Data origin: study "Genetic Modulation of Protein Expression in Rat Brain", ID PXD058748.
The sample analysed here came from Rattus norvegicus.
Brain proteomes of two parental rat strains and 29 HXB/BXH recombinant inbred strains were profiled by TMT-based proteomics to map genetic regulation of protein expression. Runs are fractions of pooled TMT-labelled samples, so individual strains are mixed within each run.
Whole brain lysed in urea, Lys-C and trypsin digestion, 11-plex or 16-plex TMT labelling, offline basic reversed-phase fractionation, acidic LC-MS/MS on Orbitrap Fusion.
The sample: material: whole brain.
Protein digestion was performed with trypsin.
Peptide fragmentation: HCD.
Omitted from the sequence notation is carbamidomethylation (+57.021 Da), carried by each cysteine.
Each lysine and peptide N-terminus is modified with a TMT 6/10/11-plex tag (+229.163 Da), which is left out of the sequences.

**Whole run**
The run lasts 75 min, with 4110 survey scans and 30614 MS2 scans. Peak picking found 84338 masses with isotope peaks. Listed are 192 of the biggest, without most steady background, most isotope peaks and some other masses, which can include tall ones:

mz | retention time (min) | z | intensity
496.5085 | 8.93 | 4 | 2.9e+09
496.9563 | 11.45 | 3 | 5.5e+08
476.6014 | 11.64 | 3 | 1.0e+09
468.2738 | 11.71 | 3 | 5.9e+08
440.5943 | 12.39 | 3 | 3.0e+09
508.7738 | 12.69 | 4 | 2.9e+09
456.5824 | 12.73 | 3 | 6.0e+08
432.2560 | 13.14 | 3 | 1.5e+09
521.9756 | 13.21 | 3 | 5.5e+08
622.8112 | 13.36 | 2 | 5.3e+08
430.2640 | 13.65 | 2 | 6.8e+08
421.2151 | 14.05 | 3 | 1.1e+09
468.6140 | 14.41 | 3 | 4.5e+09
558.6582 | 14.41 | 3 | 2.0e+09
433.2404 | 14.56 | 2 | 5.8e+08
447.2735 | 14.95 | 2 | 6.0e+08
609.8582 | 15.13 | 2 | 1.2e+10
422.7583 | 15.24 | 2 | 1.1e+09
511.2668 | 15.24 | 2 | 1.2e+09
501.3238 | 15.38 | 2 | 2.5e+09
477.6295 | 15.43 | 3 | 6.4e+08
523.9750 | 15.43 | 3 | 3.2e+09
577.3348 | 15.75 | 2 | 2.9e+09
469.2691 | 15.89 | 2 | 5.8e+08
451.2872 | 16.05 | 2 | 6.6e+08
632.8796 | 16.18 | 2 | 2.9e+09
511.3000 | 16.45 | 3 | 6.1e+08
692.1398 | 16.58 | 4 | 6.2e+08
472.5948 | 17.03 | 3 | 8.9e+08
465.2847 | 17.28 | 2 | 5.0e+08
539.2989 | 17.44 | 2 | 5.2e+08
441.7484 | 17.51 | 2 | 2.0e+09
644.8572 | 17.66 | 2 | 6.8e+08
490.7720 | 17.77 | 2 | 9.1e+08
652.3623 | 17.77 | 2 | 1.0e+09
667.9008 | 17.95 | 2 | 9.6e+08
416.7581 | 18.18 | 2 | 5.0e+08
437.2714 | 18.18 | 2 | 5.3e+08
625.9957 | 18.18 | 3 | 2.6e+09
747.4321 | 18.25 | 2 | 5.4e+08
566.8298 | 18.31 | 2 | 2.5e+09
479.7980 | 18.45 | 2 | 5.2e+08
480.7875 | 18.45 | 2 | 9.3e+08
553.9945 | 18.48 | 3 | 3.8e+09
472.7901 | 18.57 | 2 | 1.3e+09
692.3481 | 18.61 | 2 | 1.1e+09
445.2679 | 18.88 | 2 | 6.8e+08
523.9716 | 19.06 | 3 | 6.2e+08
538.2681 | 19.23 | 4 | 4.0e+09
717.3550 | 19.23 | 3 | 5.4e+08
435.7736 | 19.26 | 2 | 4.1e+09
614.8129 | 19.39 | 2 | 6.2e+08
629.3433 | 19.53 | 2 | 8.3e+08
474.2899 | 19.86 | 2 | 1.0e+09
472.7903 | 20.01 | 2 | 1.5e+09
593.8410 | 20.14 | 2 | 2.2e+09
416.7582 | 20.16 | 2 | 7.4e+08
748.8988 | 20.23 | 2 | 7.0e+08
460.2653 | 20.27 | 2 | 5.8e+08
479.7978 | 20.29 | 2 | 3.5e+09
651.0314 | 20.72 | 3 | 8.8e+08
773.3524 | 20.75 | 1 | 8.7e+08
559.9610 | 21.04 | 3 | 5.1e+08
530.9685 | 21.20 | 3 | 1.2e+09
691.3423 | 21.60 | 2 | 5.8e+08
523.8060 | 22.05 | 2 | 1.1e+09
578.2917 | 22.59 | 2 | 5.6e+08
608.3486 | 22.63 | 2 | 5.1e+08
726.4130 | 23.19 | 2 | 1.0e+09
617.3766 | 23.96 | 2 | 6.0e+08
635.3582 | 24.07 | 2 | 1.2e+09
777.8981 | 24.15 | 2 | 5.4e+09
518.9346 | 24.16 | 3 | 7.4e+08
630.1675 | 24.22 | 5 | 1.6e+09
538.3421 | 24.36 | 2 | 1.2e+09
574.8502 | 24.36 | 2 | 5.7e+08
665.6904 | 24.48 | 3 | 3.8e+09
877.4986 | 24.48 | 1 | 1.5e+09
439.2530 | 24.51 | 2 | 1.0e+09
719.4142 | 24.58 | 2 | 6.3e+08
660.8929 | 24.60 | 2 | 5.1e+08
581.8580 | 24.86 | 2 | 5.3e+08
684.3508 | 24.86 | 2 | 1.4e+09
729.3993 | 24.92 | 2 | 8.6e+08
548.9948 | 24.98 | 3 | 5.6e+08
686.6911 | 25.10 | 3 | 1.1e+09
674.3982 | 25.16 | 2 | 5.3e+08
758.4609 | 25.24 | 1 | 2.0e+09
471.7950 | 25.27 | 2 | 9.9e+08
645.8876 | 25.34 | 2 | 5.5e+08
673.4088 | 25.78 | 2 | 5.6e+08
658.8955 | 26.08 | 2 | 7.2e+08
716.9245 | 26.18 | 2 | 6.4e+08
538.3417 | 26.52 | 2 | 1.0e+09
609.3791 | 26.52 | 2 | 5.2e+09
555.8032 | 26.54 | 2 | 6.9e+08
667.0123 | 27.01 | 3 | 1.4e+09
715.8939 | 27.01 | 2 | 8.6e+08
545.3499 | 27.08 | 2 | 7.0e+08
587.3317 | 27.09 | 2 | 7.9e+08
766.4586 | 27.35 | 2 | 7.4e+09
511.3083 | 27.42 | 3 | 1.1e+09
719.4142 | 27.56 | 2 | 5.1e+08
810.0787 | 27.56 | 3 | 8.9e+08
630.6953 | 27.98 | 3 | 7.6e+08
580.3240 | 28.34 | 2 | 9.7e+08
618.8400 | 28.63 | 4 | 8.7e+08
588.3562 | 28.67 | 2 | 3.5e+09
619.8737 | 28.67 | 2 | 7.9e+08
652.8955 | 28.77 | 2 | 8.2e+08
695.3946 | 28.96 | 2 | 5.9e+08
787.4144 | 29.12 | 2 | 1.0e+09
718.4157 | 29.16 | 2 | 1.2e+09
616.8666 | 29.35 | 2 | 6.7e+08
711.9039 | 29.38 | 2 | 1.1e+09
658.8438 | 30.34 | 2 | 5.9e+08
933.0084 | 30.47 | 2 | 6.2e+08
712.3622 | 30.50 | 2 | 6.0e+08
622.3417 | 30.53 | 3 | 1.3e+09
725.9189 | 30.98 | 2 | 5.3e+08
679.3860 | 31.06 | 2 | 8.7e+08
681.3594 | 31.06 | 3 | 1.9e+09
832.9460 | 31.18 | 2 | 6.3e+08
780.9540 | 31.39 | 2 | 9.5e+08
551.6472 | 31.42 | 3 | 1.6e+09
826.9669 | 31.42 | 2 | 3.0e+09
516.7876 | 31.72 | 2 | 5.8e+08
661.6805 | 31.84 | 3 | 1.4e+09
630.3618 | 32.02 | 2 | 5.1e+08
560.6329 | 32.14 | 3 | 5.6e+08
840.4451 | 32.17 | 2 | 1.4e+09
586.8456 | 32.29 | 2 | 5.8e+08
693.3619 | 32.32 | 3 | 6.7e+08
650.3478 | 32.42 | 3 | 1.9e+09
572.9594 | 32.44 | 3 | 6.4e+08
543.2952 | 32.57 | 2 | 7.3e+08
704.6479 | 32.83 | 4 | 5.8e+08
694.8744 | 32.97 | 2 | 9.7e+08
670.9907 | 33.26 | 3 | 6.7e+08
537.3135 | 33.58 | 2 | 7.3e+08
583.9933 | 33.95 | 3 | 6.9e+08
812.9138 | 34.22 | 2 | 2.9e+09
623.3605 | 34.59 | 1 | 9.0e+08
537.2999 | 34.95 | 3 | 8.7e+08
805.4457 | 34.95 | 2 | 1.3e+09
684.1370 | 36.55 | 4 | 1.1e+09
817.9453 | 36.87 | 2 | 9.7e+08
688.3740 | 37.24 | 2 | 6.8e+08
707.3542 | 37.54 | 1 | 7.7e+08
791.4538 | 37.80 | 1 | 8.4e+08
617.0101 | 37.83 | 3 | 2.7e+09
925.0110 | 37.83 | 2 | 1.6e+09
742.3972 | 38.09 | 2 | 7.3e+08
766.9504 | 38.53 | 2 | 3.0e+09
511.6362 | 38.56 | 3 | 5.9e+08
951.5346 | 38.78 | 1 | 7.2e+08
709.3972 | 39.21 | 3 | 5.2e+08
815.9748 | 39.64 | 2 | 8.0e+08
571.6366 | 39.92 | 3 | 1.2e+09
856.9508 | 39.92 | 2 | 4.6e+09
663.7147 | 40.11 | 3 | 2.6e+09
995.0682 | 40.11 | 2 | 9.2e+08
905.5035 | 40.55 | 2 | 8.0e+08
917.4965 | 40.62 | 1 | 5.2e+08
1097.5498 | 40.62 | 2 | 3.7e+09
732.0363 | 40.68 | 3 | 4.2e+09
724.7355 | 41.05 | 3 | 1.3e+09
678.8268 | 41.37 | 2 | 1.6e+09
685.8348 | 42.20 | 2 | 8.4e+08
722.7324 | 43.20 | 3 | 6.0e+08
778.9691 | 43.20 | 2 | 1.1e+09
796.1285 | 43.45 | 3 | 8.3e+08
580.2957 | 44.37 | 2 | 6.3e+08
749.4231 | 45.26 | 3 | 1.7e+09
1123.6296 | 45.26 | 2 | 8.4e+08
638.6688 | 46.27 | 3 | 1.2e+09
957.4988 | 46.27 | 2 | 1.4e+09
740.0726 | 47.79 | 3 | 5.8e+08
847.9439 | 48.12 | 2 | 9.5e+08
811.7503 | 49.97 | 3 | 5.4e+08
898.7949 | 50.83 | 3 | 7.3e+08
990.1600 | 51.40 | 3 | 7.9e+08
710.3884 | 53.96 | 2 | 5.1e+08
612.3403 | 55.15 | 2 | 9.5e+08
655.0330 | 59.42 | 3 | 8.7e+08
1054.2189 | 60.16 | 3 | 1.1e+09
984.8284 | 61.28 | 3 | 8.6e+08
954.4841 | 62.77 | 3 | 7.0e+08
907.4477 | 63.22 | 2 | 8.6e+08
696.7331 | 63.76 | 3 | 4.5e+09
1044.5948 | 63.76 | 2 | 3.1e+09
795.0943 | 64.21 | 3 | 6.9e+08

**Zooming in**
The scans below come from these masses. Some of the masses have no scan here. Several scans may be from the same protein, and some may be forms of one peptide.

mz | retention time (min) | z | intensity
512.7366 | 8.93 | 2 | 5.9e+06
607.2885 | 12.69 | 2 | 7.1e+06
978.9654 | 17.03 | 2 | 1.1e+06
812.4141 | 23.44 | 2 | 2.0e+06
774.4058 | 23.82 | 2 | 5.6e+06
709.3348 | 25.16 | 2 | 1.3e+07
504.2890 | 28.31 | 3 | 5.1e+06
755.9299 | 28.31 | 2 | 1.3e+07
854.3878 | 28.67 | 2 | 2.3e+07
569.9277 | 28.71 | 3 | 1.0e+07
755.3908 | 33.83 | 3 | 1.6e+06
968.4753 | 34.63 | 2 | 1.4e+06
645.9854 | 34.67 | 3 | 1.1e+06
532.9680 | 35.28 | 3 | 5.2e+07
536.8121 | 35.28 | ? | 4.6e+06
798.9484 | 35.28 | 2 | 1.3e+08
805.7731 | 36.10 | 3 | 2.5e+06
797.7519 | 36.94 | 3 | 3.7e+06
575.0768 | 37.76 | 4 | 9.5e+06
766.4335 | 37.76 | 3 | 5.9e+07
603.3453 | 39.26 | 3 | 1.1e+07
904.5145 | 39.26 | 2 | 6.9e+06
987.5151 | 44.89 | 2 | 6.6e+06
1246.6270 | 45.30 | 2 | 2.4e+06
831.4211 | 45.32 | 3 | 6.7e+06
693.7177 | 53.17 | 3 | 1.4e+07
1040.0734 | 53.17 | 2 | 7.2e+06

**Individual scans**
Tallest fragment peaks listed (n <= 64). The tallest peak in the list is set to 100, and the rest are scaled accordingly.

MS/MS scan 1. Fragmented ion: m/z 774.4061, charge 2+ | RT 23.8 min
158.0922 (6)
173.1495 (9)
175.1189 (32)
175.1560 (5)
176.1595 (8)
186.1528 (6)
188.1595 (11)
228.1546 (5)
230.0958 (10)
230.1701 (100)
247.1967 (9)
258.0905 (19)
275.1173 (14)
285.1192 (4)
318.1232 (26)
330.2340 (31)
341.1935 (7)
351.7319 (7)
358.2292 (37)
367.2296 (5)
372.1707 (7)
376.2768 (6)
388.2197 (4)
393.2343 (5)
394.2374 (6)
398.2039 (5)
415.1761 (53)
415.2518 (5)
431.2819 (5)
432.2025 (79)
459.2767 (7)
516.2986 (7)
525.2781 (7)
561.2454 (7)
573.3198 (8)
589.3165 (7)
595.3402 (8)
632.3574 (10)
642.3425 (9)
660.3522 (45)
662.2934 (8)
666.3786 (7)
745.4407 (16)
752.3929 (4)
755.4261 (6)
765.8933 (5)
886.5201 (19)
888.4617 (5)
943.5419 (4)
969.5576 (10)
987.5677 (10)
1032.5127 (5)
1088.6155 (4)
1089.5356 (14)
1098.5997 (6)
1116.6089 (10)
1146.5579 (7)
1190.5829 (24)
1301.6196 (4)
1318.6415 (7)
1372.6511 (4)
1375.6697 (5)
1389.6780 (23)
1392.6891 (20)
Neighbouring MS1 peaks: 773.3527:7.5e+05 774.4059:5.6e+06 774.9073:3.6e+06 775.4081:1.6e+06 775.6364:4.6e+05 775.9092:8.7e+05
What each peak is:
y1-NH3 158.0922
y1 175.1189
PC-CO internal 230.0958
whole tag 230.1701
PC internal 258.0905
y2-NH3 318.1232
a1 330.2340
b1 358.2292
y3-NH3 415.1761
a2 431.2819
y3 432.2025
b2 459.2767
b3 516.2986
y4 561.2454
b4 573.3198
a5 632.3574
b5-H2O 642.3425
b5 660.3522
y5 662.2934
b6-H2O 755.4261
precursor-NH3++ 765.8933
b7 886.5201
y7 888.4617
b8-H2O 969.5576
b8 987.5677
y9 1032.5127
a9 1088.6155
y10 1089.5356
b9-H2O 1098.5997
b9 1116.6089
y11 1190.5829
Interpretation: QTGGSLLTEPCR [99%]
Protein: Vacuolar protein sorting 13 homolog D (Vps13d, A0A8I6GHP9)

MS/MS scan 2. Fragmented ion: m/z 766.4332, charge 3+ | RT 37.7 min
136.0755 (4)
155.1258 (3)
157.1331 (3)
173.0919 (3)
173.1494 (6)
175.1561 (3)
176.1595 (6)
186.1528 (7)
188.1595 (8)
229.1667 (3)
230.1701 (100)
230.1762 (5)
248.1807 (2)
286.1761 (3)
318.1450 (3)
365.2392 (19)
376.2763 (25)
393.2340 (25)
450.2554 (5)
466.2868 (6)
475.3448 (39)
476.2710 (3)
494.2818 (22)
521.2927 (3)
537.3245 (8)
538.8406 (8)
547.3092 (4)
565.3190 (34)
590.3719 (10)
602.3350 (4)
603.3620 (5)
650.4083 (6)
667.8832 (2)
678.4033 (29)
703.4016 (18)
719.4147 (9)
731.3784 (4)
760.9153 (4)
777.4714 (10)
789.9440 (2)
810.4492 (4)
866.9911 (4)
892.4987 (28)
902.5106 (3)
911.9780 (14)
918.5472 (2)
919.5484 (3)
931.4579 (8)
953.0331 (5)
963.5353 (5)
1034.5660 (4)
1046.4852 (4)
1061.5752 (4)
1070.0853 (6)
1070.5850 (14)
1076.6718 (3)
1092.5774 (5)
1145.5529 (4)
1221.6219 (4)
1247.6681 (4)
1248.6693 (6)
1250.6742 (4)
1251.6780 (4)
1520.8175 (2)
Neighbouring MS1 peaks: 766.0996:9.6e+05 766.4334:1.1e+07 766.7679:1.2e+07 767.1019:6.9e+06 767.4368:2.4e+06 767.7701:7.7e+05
What each peak is:
imm. Y 136.0755
TA internal 173.0919
whole tag 230.1701
TAL internal 286.1761
a1 365.2392
y1 376.2763
b1 393.2340
a2 466.2868
y2 475.3448
b2-H2O 476.2710
b2 494.2818
a3 537.3245
y5++ 538.8406
b3-H2O 547.3092
b3 565.3190
y3 590.3719
KED internal 602.3350
y6++ 603.3620
a4 650.4083
y7++ 667.8832
b4 678.4033
y8++ 703.4016
y4 719.4147
EKED internal 731.3784
y9++ 760.9153
b5 777.4714
b10++ 789.9440
y10++ 810.4492
y11++ 866.9911
b6 892.4987
y12++ 902.5106
b12++ 911.9780
y13++ 953.0331
b7 963.5353
y5 1076.6718
b8 1092.5774
b9 1221.6219
y9 1520.8175
Interpretation: YTALVDAEEKEDVK [99%]
Protein: ATP synthase peripheral stalk subunit d, mitochondrial (Atp5pd, P31399)

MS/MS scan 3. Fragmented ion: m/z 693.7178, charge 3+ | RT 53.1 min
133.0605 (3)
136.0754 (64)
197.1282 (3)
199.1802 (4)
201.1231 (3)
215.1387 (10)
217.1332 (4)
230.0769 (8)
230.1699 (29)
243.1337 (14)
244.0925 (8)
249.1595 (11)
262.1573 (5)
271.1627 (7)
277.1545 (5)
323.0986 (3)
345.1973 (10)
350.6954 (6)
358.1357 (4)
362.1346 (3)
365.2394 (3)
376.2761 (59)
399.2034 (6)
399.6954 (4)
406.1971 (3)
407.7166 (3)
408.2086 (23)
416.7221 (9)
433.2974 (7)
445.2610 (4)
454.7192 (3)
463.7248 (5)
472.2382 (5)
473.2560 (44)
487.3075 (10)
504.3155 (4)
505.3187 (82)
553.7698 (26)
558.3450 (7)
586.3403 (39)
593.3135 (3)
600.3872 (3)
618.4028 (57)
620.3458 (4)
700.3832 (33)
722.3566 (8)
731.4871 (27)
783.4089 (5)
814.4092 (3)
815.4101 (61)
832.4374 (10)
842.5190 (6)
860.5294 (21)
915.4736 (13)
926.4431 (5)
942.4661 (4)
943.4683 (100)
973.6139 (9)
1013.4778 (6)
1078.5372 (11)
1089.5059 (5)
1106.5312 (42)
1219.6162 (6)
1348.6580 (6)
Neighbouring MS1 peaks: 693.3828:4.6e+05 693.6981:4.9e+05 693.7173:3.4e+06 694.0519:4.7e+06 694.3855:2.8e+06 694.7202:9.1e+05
What each peak is:
imm. Y 136.0754
LE-CO internal 215.1387
ND internal 230.0769
whole tag 230.1699
LE internal 243.1337
DQ internal 244.0925
YL-CO internal 249.1595
YL internal 277.1545
b1 345.1973
NDQ internal 358.1357
y1 376.2761
YLE internal 406.1971
a2 445.2610
b2 473.2560
y6++ 487.3075
y2 505.3187
a3 558.3450
b3 586.3403
y3-H2O 600.3872
y3 618.4028
b4 700.3832
y4 731.4871
b5 815.4101
y5-H2O 842.5190
y5 860.5294
a6 915.4736
b6-NH3 926.4431
b6 943.4683
y6 973.6139
a7 1078.5372
b7-NH3 1089.5059
b7 1106.5312
b8 1219.6162
b9 1348.6580
Interpretation: DQLNDQYLELLEK [99%]
Protein: Coiled-coil domain-containing protein 93 (Ccdc93, Q5BJT7)

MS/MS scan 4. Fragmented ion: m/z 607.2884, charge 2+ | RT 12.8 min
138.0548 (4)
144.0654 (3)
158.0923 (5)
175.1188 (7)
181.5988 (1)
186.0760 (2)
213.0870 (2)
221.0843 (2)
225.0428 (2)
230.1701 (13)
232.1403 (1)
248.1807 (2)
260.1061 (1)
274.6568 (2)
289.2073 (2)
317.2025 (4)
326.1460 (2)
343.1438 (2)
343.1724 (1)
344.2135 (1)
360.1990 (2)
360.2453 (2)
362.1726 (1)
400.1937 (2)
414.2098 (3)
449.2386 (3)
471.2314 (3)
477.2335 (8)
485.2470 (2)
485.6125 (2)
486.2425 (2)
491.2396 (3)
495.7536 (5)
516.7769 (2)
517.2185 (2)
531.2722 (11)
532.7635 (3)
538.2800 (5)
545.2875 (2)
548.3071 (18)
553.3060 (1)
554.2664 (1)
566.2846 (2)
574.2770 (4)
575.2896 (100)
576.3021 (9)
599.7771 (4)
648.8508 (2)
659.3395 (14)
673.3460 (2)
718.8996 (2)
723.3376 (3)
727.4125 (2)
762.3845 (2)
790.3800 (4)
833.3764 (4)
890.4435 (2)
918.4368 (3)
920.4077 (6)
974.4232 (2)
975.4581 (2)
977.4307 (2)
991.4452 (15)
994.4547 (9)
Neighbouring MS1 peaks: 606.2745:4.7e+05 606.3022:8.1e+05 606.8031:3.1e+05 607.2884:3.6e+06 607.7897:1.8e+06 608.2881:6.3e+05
What each peak is:
y1-NH3 158.0923
y1 175.1188
whole tag 230.1701
y2 232.1403
a1 289.2073
b1 317.2025
y3-NH3 343.1724
y3 360.1990
a2 449.2386
b2 477.2335
y4 491.2396
a3 548.3071
y5-CH4SO 574.2770
precursor-CH4SO++ 575.2896
b3 576.3021
b4-CH4SO 659.3395
y6-CH4SO 673.3460
b4 723.3376
b5-CH4SO 790.3800
y7-CH4SO 833.3764
b6-CH4SO 918.4368
b7-CH4SO 975.4581
Interpretation: SCVM[Oxidation]MQGR [99%]
Protein: Purine nucleoside phosphorylase (Pnp, P85973)

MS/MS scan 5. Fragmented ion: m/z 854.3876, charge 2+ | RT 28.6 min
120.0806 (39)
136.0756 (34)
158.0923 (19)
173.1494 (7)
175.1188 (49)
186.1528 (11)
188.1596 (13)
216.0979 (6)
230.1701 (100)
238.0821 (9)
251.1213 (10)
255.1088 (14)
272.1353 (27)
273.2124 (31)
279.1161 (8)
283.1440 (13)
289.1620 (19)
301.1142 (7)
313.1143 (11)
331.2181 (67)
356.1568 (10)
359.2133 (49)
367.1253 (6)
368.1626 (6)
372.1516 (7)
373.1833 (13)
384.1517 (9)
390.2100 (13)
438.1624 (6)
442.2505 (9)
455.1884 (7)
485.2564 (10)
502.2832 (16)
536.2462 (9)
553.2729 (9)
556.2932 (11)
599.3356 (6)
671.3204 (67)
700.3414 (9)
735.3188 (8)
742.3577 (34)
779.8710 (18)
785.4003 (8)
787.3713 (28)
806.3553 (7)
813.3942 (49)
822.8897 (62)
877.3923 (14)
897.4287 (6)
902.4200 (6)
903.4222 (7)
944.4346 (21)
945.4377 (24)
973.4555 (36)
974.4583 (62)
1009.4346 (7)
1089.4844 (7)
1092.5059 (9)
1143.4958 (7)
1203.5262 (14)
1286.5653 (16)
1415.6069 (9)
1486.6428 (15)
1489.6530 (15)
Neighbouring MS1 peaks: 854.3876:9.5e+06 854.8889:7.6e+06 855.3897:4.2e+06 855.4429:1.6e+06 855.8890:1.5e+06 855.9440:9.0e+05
What each peak is:
imm. F 120.0806
imm. Y 136.0756
y1-NH3 158.0923
y1 175.1188
whole tag 230.1701
y2-NH3 272.1353
y2 289.1620
NDA internal 301.1142
a1 331.2181
b1 359.2133
NDAA internal 372.1516
y3-NH3 373.1833
y3 390.2100
b2-CH4SO 442.2505
y4-NH3 536.2462
y4 553.2729
b3-CH4SO 556.2932
b4-CH4SO 671.3204
y5 700.3414
b4 735.3188
b5-CH4SO 742.3577
b5 806.3553
b6-CH4SO 813.3942
b6 877.3923
y7 902.4200
b7-CH4SO 944.4346
b7-CH4SO isotope 945.4377
y8 973.4555
Interpretation: EM[Oxidation]NDAAMFYTNR [99%]
Protein: Adenylyl cyclase-associated protein 1 (Cap1, Q08163)

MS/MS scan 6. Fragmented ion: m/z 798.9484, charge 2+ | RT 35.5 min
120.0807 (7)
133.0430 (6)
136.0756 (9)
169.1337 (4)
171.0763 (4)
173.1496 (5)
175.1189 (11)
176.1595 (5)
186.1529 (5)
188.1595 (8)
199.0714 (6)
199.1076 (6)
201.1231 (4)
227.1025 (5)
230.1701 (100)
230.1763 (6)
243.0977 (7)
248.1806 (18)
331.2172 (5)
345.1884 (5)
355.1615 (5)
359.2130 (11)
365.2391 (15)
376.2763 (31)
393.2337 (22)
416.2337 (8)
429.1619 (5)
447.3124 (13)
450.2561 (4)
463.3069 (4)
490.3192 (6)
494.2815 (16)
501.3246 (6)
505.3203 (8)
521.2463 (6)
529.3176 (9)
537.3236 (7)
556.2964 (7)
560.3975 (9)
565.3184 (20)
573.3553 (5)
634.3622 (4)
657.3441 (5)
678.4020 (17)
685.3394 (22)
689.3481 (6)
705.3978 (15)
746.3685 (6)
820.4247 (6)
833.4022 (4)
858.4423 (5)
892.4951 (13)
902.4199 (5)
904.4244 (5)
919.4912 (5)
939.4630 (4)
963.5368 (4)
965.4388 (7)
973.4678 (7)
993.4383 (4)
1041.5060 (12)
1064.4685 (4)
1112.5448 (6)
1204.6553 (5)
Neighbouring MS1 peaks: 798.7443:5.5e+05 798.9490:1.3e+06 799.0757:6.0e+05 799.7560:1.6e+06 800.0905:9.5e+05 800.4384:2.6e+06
Relative to scan 2, the neutral mass is about 700.40 Da lighter. Shared peaks include that scan's b1, b2, b3, b4, b6, b7 and y1. Shifted by that mass: scan 2's y9 to 820.4247 (y5 here).
What each peak is:
imm. Y 136.0756
whole tag 230.1701
a1 365.2391
y1 376.2763
b1 393.2337
b2 494.2815
y2 505.3203
a3 537.3236
b3 565.3184
y3 634.3622
b4 678.4020
y4 705.3978
y5 820.4247
b6 892.4951
y6 919.4912
b7 963.5368
y9 1204.6553
Interpretation: YTALVDAEEK [99%]
Protein: ATP synthase peripheral stalk subunit d, mitochondrial (Atp5pd, P31399)

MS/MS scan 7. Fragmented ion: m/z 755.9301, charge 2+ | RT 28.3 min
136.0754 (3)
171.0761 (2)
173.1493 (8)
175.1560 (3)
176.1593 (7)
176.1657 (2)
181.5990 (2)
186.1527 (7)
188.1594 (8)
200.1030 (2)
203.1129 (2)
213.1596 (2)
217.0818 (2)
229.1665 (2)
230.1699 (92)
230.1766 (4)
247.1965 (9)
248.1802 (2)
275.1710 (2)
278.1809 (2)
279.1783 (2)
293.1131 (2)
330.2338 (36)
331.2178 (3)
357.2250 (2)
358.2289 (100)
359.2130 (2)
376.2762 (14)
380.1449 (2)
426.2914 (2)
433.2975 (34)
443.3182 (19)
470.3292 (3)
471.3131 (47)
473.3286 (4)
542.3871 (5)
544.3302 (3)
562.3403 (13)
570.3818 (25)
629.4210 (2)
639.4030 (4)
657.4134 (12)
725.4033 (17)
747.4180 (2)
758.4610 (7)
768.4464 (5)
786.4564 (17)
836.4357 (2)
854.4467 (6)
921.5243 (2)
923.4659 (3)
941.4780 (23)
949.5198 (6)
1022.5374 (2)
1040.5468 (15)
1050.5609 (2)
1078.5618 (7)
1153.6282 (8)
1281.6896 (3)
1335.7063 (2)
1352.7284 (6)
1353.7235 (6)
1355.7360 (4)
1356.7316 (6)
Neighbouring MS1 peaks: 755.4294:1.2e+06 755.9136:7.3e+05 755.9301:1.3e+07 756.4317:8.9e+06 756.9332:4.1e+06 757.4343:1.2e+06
What each peak is:
imm. Y 136.0754
IV internal 213.1596
SE internal 217.0818
whole tag 230.1699
EY internal 293.1131
a1 330.2338
b1 358.2289
y1 376.2762
SEY internal 380.1449
y2 433.2975
a2 443.3182
b2 471.3131
a3 542.3871
y3-H2O 544.3302
y3 562.3403
b3 570.3818
a4 629.4210
b4-H2O 639.4030
b4 657.4134
y4 725.4033
precursor-NH3++ 747.4180
a5 758.4610
b5-H2O 768.4464
b5 786.4564
y5-H2O 836.4357
y5 854.4467
a6 921.5243
y6-H2O 923.4659
y6 941.4780
b6 949.5198
y7-H2O 1022.5374
y7 1040.5468
a7 1050.5609
b7 1078.5618
y8 1153.6282
Interpretation: QIVSEYEGK [99%]
Protein: Coiled-coil domain-containing protein 93 (Ccdc93, Q5BJT7)

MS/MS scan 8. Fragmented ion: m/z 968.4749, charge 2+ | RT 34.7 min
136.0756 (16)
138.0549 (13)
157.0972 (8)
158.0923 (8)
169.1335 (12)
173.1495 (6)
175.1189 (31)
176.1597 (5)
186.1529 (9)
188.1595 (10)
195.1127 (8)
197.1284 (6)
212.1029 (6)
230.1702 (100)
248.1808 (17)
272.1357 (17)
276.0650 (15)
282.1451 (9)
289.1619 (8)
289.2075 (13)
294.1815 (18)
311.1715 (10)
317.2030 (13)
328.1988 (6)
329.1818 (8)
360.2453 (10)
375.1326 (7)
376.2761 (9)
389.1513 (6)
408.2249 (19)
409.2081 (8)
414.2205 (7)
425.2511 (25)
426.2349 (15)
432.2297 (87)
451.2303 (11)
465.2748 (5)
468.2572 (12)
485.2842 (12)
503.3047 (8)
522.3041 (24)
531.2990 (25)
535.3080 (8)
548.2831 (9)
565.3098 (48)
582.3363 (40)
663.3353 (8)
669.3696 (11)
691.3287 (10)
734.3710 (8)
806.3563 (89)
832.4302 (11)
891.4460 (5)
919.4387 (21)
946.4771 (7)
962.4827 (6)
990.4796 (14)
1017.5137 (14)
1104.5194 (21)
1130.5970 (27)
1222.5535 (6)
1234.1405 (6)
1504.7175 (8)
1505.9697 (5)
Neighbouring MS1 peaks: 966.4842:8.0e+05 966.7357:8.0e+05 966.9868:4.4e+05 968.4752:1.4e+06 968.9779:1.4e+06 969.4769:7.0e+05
What each peak is:
imm. Y 136.0756
y1-NH3 158.0923
PV-CO internal 169.1335
y1 175.1189
PP internal 195.1127
PV internal 197.1284
whole tag 230.1702
y2-NH3 272.1357
CD internal 276.0650
SPP internal 282.1451
y2 289.1619
a1 289.2075
PPV internal 294.1815
PVN internal 311.1715
b1 317.2030
DVC internal 375.1326
CDL internal 389.1513
PPVN internal 408.2249
b2-H2O 414.2205
b2 432.2297
y4-NH3 468.2572
y4 485.2842
a3 503.3047
b3 531.2990
y5-NH3 565.3098
y5 582.3363
a4 663.3353
y6 669.3696
b4 691.3287
b5 806.3563
y7 832.4302
a6 891.4460
b6 919.4387
y8 946.4771
a7 962.4827
b7 990.4796
y9 1017.5137
b8 1104.5194
y10 1130.5970
y13 1504.7175
Interpretation: SDVCDLANYSPPVNR [99%]
Protein: AMSH-like protease (Stambpl1, M0RA63)

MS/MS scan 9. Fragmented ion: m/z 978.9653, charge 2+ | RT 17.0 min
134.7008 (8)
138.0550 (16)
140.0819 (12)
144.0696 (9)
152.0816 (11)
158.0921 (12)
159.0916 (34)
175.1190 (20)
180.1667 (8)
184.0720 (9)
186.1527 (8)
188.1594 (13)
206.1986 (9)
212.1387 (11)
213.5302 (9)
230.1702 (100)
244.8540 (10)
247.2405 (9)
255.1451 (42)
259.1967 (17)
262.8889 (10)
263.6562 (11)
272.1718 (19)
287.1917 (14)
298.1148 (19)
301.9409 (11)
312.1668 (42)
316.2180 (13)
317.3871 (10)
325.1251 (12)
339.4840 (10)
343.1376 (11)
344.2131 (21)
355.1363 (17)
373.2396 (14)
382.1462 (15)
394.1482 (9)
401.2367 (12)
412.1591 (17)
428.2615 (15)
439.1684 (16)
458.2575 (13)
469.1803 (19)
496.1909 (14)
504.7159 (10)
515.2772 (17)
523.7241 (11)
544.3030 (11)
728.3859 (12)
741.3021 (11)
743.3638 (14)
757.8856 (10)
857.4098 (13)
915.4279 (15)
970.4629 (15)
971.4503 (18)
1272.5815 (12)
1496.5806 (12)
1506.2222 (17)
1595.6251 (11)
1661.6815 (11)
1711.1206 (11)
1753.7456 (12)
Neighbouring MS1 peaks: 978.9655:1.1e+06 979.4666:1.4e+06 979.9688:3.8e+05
What each peak is:
y1-NH3 158.0921
imm. W 159.0916
y1 175.1190
whole tag 230.1702
y2-NH3 255.1451
a1 259.1967
y2 272.1718
b1 287.1917
y3-NH3 312.1668
a2 316.2180
b2 344.2131
a3 373.2396
b3 401.2367
y4 428.2615
b4 458.2575
b5 515.2772
y7 728.3859
b9 743.3638
b11 857.4098
b13 971.4503
Interpretation: GGGGGGGGGGGGGGGSGGGWVGPR [99%]
Protein: vitamin-K-epoxide reductase (warfarin-sensitive) (Vkorc1l1, A0ABK0LTA0)

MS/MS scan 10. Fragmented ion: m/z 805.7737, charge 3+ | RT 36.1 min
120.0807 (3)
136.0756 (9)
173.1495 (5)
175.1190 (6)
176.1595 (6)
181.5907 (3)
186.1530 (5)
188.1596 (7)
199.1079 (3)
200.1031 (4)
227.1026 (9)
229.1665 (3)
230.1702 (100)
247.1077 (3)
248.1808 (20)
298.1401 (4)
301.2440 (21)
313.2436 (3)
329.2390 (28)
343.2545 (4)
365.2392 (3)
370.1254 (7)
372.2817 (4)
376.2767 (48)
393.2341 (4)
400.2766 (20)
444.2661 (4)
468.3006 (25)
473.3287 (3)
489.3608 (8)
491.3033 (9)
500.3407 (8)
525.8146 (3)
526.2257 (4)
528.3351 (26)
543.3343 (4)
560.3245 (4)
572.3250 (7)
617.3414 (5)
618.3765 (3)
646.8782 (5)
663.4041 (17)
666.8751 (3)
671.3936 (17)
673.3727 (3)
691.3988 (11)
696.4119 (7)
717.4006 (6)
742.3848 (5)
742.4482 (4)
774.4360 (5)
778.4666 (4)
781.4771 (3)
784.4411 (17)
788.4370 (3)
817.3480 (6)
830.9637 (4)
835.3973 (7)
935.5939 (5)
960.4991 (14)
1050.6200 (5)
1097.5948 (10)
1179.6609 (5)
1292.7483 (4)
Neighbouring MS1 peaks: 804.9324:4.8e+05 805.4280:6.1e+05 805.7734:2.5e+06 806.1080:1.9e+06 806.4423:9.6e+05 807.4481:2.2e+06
What each peak is:
imm. Y 136.0756
whole tag 230.1702
a1 301.2440
b1 329.2390
a2 372.2817
y1 376.2767
b2 400.2766
y4++ 468.3006
y2 491.3033
a3 500.3407
y5++ 525.8146
b3 528.3351
DSK internal 560.3245
y7++ 646.8782
a4 663.4041
b4 691.3988
y8++ 696.4119
b5-CH4SO 774.4360
precursor-CH4SO+++ 784.4411
y4 935.5939
b7-CH4SO 960.4991
y5 1050.6200
y6 1179.6609
y7 1292.7483
Interpretation: VAQYM[Oxidation]ADVLEDSKDK [99%]
Protein: V-type proton ATPase subunit C 1 (Atp6v1c1, Q5FVI6)

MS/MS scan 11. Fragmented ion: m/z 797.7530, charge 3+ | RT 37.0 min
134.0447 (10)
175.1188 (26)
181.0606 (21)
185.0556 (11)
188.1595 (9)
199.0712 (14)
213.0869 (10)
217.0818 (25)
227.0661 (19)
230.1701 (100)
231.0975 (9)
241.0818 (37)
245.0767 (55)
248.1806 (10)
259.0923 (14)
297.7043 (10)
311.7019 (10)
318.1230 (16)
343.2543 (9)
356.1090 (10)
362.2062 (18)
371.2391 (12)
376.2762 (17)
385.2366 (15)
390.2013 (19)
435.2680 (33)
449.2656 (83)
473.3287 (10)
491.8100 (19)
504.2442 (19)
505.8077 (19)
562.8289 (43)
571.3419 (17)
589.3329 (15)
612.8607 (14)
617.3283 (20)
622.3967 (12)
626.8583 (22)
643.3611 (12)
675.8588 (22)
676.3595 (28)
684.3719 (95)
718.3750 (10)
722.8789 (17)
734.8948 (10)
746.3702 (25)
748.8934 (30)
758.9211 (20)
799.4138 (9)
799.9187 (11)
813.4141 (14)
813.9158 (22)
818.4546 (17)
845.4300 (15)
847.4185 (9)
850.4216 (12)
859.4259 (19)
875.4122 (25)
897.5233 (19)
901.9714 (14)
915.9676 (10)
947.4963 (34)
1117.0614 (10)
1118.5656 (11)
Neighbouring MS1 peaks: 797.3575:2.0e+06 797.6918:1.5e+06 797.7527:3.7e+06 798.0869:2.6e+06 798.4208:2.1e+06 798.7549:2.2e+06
What each peak is:
y1 175.1188
whole tag 230.1701
y2-NH3 318.1230
a1 362.2062
b1 390.2013
b3 504.2442
a4 589.3329
b4 617.3283
a5 718.3750
b9++ 722.8789
b5 746.3702
y11++ 758.9211
y7 818.4546
a6 847.4185
b12-H2O++ 850.4216
b12++ 859.4259
b6 875.4122
b13++ 915.9676
y8 947.4963
Interpretation: CGGLEEPKDEGSLLLCR [99%]
Protein: Protein tyrosine phosphatase domain-containing protein 1 (Ptpdc1, A6J6Y8)

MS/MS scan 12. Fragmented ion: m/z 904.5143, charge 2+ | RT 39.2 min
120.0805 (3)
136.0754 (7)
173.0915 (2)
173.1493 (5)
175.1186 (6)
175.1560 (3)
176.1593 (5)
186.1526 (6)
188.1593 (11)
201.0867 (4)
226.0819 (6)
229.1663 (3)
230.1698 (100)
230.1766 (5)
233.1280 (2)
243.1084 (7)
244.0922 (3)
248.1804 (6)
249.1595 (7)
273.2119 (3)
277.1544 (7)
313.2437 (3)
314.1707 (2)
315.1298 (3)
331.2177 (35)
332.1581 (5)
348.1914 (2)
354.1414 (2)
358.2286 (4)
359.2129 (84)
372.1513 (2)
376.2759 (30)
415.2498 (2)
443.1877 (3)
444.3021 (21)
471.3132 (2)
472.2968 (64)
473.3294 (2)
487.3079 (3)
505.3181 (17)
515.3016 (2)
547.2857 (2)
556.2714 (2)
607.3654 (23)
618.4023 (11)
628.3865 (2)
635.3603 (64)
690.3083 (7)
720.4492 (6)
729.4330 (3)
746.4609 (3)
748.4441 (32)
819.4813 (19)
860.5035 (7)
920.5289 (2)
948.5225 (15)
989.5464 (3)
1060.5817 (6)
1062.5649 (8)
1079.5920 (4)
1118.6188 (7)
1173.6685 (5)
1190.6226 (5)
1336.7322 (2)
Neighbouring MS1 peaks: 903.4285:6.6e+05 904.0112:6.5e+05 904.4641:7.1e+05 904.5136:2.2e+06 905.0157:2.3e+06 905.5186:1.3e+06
What each peak is:
imm. Y 136.0754
AE-CO internal 173.0915
AE internal 201.0867
EN-H2O internal 226.0819
whole tag 230.1698
NQ internal 243.1084
EN internal 244.0922
LY-CO internal 249.1595
LY internal 277.1544
LAE internal 314.1707
AEN internal 315.1298
a1 331.2177
YLA internal 348.1914
ENQ-H2O internal 354.1414
b1 359.2129
ENQ internal 372.1513
y1 376.2759
AENQ internal 443.1877
a2 444.3021
b2 472.2968
y2-H2O 487.3079
y2 505.3181
a3 607.3654
y3 618.4023
b3 635.3603
a4 720.4492
y4-NH3 729.4330
y4 746.4609
b4 748.4441
b5 819.4813
y5 860.5035
a6 920.5289
b6 948.5225
y6 989.5464
y7 1060.5817
b7 1062.5649
y8 1173.6685
b8 1190.6226
y9 1336.7322
Interpretation: ELYLAENQIEK [99%]
Protein: Leucine rich repeat containing 40 (Lrrc40, A0A8I6GL58)

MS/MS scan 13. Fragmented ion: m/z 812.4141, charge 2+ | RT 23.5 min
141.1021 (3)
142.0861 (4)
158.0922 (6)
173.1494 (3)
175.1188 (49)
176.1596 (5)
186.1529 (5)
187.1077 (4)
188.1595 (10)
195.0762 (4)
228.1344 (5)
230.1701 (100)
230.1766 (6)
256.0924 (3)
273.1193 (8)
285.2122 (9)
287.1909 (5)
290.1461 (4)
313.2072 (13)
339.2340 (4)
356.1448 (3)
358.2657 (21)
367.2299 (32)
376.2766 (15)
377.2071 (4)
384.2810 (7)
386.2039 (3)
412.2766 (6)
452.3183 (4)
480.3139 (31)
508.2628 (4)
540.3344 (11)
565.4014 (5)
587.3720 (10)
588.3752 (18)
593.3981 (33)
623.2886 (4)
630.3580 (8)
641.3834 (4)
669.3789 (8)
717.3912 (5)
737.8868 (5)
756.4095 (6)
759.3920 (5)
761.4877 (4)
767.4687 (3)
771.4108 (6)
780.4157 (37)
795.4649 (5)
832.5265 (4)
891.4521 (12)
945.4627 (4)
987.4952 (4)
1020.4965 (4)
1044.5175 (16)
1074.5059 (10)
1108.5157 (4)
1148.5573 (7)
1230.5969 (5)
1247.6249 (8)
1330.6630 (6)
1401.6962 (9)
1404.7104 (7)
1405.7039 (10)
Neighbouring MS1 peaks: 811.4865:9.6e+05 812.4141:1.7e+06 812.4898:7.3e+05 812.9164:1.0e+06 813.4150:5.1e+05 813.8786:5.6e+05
What each peak is:
y1-NH3 158.0922
y1 175.1188
whole tag 230.1701
y2-NH3 273.1193
y2 290.1461
b1 377.2071
y3-NH3 386.2039
b2-CH4SO 412.2766
b3-CH4SO 540.3344
y6 630.3580
b4-CH4SO 669.3789
y7 717.3912
b5-CH4SO 756.4095
precursor-CH4SO++ 780.4157
y9 891.4521
b8-CH4SO 987.4952
y10 1020.4965
b9-CH4SO 1044.5175
b9 1108.5157
y11 1148.5573
y12-NH3 1230.5969
y12 1247.6249
Interpretation: M[Oxidation]VQESSSGGLLDR [99%]
Protein: Glutaminase liver isoform, mitochondrial (Gls2, P28492)

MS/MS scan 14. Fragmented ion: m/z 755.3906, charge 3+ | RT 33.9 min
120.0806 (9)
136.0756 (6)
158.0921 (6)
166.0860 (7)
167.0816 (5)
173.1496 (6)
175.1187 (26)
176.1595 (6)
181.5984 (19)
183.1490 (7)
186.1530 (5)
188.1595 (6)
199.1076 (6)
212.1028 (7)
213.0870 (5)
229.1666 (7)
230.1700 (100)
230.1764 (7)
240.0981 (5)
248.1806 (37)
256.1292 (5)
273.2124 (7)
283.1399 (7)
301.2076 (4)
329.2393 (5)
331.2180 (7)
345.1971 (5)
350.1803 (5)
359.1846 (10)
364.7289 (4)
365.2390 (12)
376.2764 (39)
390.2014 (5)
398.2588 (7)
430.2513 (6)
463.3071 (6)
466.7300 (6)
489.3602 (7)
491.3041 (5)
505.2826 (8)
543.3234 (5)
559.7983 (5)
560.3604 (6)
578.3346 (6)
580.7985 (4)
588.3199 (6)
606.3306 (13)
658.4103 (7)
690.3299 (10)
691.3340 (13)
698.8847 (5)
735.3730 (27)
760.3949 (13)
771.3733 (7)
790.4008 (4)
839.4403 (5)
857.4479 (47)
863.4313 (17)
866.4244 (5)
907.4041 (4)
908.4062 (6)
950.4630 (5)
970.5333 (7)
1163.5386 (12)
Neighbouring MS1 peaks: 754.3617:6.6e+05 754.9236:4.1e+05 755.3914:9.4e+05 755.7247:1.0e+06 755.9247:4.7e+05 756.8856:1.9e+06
What each peak is:
y1-NH3 158.0921
y1 175.1187
PGG internal 212.1028
whole tag 230.1700
PGGA internal 283.1399
b1 331.2180
b3 505.2826
a4 578.3346
b4-H2O 588.3199
b4 606.3306
b5 735.3730
y8 760.3949
y9-H2O 839.4403
y9 857.4479
b6 863.4313
b7 950.4630
y10 970.5333
b10-H2O 1163.5386
Interpretation: TSSTEQSGSSLLPGGASEALR [99%]
Protein: A-kinase anchor protein 13 (Akap13, F1M3G7)

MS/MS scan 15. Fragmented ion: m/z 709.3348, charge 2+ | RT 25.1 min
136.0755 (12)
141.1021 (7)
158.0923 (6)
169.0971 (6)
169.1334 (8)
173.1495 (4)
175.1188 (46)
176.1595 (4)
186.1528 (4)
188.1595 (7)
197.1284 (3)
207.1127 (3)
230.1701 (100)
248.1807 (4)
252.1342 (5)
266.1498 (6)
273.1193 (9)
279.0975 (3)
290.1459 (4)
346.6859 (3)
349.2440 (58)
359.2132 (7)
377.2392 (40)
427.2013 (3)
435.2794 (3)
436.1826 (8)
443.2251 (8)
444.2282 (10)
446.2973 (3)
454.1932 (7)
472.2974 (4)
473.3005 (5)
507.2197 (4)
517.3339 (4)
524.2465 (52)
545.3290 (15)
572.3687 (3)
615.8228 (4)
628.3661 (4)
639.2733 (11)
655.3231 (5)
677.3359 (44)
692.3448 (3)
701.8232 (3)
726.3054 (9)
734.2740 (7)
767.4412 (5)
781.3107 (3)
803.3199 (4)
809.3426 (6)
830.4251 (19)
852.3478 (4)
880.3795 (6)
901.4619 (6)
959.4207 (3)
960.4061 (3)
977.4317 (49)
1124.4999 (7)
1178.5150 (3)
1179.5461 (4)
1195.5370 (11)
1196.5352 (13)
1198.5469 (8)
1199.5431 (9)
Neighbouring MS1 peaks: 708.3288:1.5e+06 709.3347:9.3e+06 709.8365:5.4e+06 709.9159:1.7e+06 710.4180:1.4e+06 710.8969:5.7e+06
What each peak is:
imm. Y 136.0755
y1-NH3 158.0923
y1 175.1188
whole tag 230.1701
y2-NH3 273.1193
y2 290.1459
a1 349.2440
b1 377.2392
y3-NH3 436.1826
a2 446.2973
y4-NH3 507.2197
a3 517.3339
y4 524.2465
b3 545.3290
b4-CH4SO 628.3661
y5 639.2733
precursor-CH4SO++ 677.3359
y6 726.3054
y7-CH4SO 809.3426
b6-CH4SO 830.4251
y8-CH4SO 880.3795
b7-CH4SO 901.4619
y9-CH4SO 977.4317
b9-CH4SO 1179.5461
Interpretation: FPAM[Oxidation]SDAYDR [99%]
Protein: Purine nucleoside phosphorylase (Pnp, P85973)

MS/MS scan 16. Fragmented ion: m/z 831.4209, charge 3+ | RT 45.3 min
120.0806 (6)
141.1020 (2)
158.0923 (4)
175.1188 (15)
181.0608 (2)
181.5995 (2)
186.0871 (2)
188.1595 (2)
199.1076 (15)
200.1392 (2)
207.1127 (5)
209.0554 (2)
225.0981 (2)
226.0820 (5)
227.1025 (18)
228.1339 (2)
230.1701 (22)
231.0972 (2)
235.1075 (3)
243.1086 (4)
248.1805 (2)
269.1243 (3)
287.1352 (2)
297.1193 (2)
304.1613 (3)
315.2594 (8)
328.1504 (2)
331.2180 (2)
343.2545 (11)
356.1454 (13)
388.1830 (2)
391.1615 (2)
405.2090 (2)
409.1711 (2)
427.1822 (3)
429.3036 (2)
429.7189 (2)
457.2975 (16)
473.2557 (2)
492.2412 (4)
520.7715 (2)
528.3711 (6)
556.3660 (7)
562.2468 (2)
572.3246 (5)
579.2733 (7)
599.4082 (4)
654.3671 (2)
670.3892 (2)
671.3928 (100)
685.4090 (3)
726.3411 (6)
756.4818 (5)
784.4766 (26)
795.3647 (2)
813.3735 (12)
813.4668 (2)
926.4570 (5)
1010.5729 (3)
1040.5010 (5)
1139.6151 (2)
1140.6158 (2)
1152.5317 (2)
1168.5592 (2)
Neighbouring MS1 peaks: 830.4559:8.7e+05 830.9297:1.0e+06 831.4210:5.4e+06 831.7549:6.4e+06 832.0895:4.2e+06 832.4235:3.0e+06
What each peak is:
imm. F 120.0806
y1-NH3 158.0923
y1 175.1188
AN internal 186.0871
PE-CO internal 199.1076
NL-CO internal 200.1392
SF-CO internal 207.1127
PE internal 227.1025
NL internal 228.1339
whole tag 230.1701
TE internal 231.0972
SF internal 235.1075
NQ internal 243.1086
y2-NH3 287.1352
y2 304.1613
a1 315.2594
b1 343.2545
PEE internal 356.1454
y3-NH3 388.1830
y3 405.2090
SFSS internal 409.1711
PEEA internal 427.1822
a2 429.3036
b2 457.2975
y4 492.2412
a3 528.3711
b3 556.3660
y5-NH3 562.2468
y5 579.2733
b4-NH3 654.3671
b4 671.3928
y6 726.3411
a5 756.4818
b5 784.4766
y7-H2O 795.3647
y7 813.3735
y8 926.4570
b7 1010.5729
y9 1040.5010
b8 1139.6151
b8 isotope 1140.6158
y10 1168.5592
Interpretation: INVDIPEEANQNLSFSSTER [99%]
Protein: Leucine rich repeat containing 40 (Lrrc40, A0A8I6GL58)

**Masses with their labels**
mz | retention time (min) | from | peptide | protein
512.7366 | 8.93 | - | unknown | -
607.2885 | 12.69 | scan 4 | SCVM[Oxidation]MQGR | Pnp
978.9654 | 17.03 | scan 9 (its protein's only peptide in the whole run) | GGGGGGGGGGGGGGGSGGGWVGPR | Vkorc1l1 (rests on one peptide)
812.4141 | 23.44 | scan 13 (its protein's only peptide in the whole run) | M[Oxidation]VQESSSGGLLDR | Gls2 (rests on one peptide)
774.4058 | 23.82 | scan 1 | QTGGSLLTEPCR | Vps13d
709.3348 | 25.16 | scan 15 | FPAM[Oxidation]SDAYDR | Pnp
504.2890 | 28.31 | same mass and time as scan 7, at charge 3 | QIVSEYEGK | Ccdc93
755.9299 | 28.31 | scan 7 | QIVSEYEGK | Ccdc93
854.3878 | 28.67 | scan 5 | EM[Oxidation]NDAAMFYTNR | Cap1
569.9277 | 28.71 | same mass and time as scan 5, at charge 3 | EM[Oxidation]NDAAMFYTNR | Cap1
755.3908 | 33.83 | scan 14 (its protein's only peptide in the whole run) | TSSTEQSGSSLLPGGASEALR | Akap13 (rests on one peptide)
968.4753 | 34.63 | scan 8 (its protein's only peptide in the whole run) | SDVCDLANYSPPVNR | Stambpl1 (rests on one peptide)
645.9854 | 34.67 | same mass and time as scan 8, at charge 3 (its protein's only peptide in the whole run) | SDVCDLANYSPPVNR | Stambpl1 (rests on one peptide)
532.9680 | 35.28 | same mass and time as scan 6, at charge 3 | YTALVDAEEK | Atp5pd
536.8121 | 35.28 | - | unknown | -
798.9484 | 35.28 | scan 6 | YTALVDAEEK | Atp5pd
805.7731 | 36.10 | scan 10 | VAQYM[Oxidation]ADVLEDSKDK | Atp6v1c1
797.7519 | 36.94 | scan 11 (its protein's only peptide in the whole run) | CGGLEEPKDEGSLLLCR | Ptpdc1 (rests on one peptide)
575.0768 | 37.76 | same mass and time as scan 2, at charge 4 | YTALVDAEEKEDVK | Atp5pd
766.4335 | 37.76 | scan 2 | YTALVDAEEKEDVK | Atp5pd
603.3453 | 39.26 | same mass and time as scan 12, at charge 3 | ELYLAENQIEK | Lrrc40
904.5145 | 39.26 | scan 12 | ELYLAENQIEK | Lrrc40
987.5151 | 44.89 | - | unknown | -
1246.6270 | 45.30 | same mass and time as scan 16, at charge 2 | INVDIPEEANQNLSFSSTER | Lrrc40
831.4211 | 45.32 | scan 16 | INVDIPEEANQNLSFSSTER | Lrrc40
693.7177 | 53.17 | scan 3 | DQLNDQYLELLEK | Ccdc93
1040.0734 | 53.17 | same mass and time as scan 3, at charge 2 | DQLNDQYLELLEK | Ccdc93

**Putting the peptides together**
- Scans 2 and 6: 2 peptides of ATP synthase peripheral stalk subunit d, mitochondrial (Atp5pd, P31399). These scans cover residues 86-99 of its 161 residues.
- Scans 3 and 7: 2 peptides of Coiled-coil domain-containing protein 93 (Ccdc93, Q5BJT7). These scans cover residues 288-296 and 587-599 of its 629 residues.
- Scans 4 and 15: 2 peptides of Purine nucleoside phosphorylase (Pnp, P85973). These scans cover residues 77-84 and 159-168 of its 289 residues.
- Scans 12 and 16: 2 peptides of Leucine rich repeat containing 40 (Lrrc40, A0A8I6GL58). These scans cover residues 58-77 and 269-279 of its 602 residues.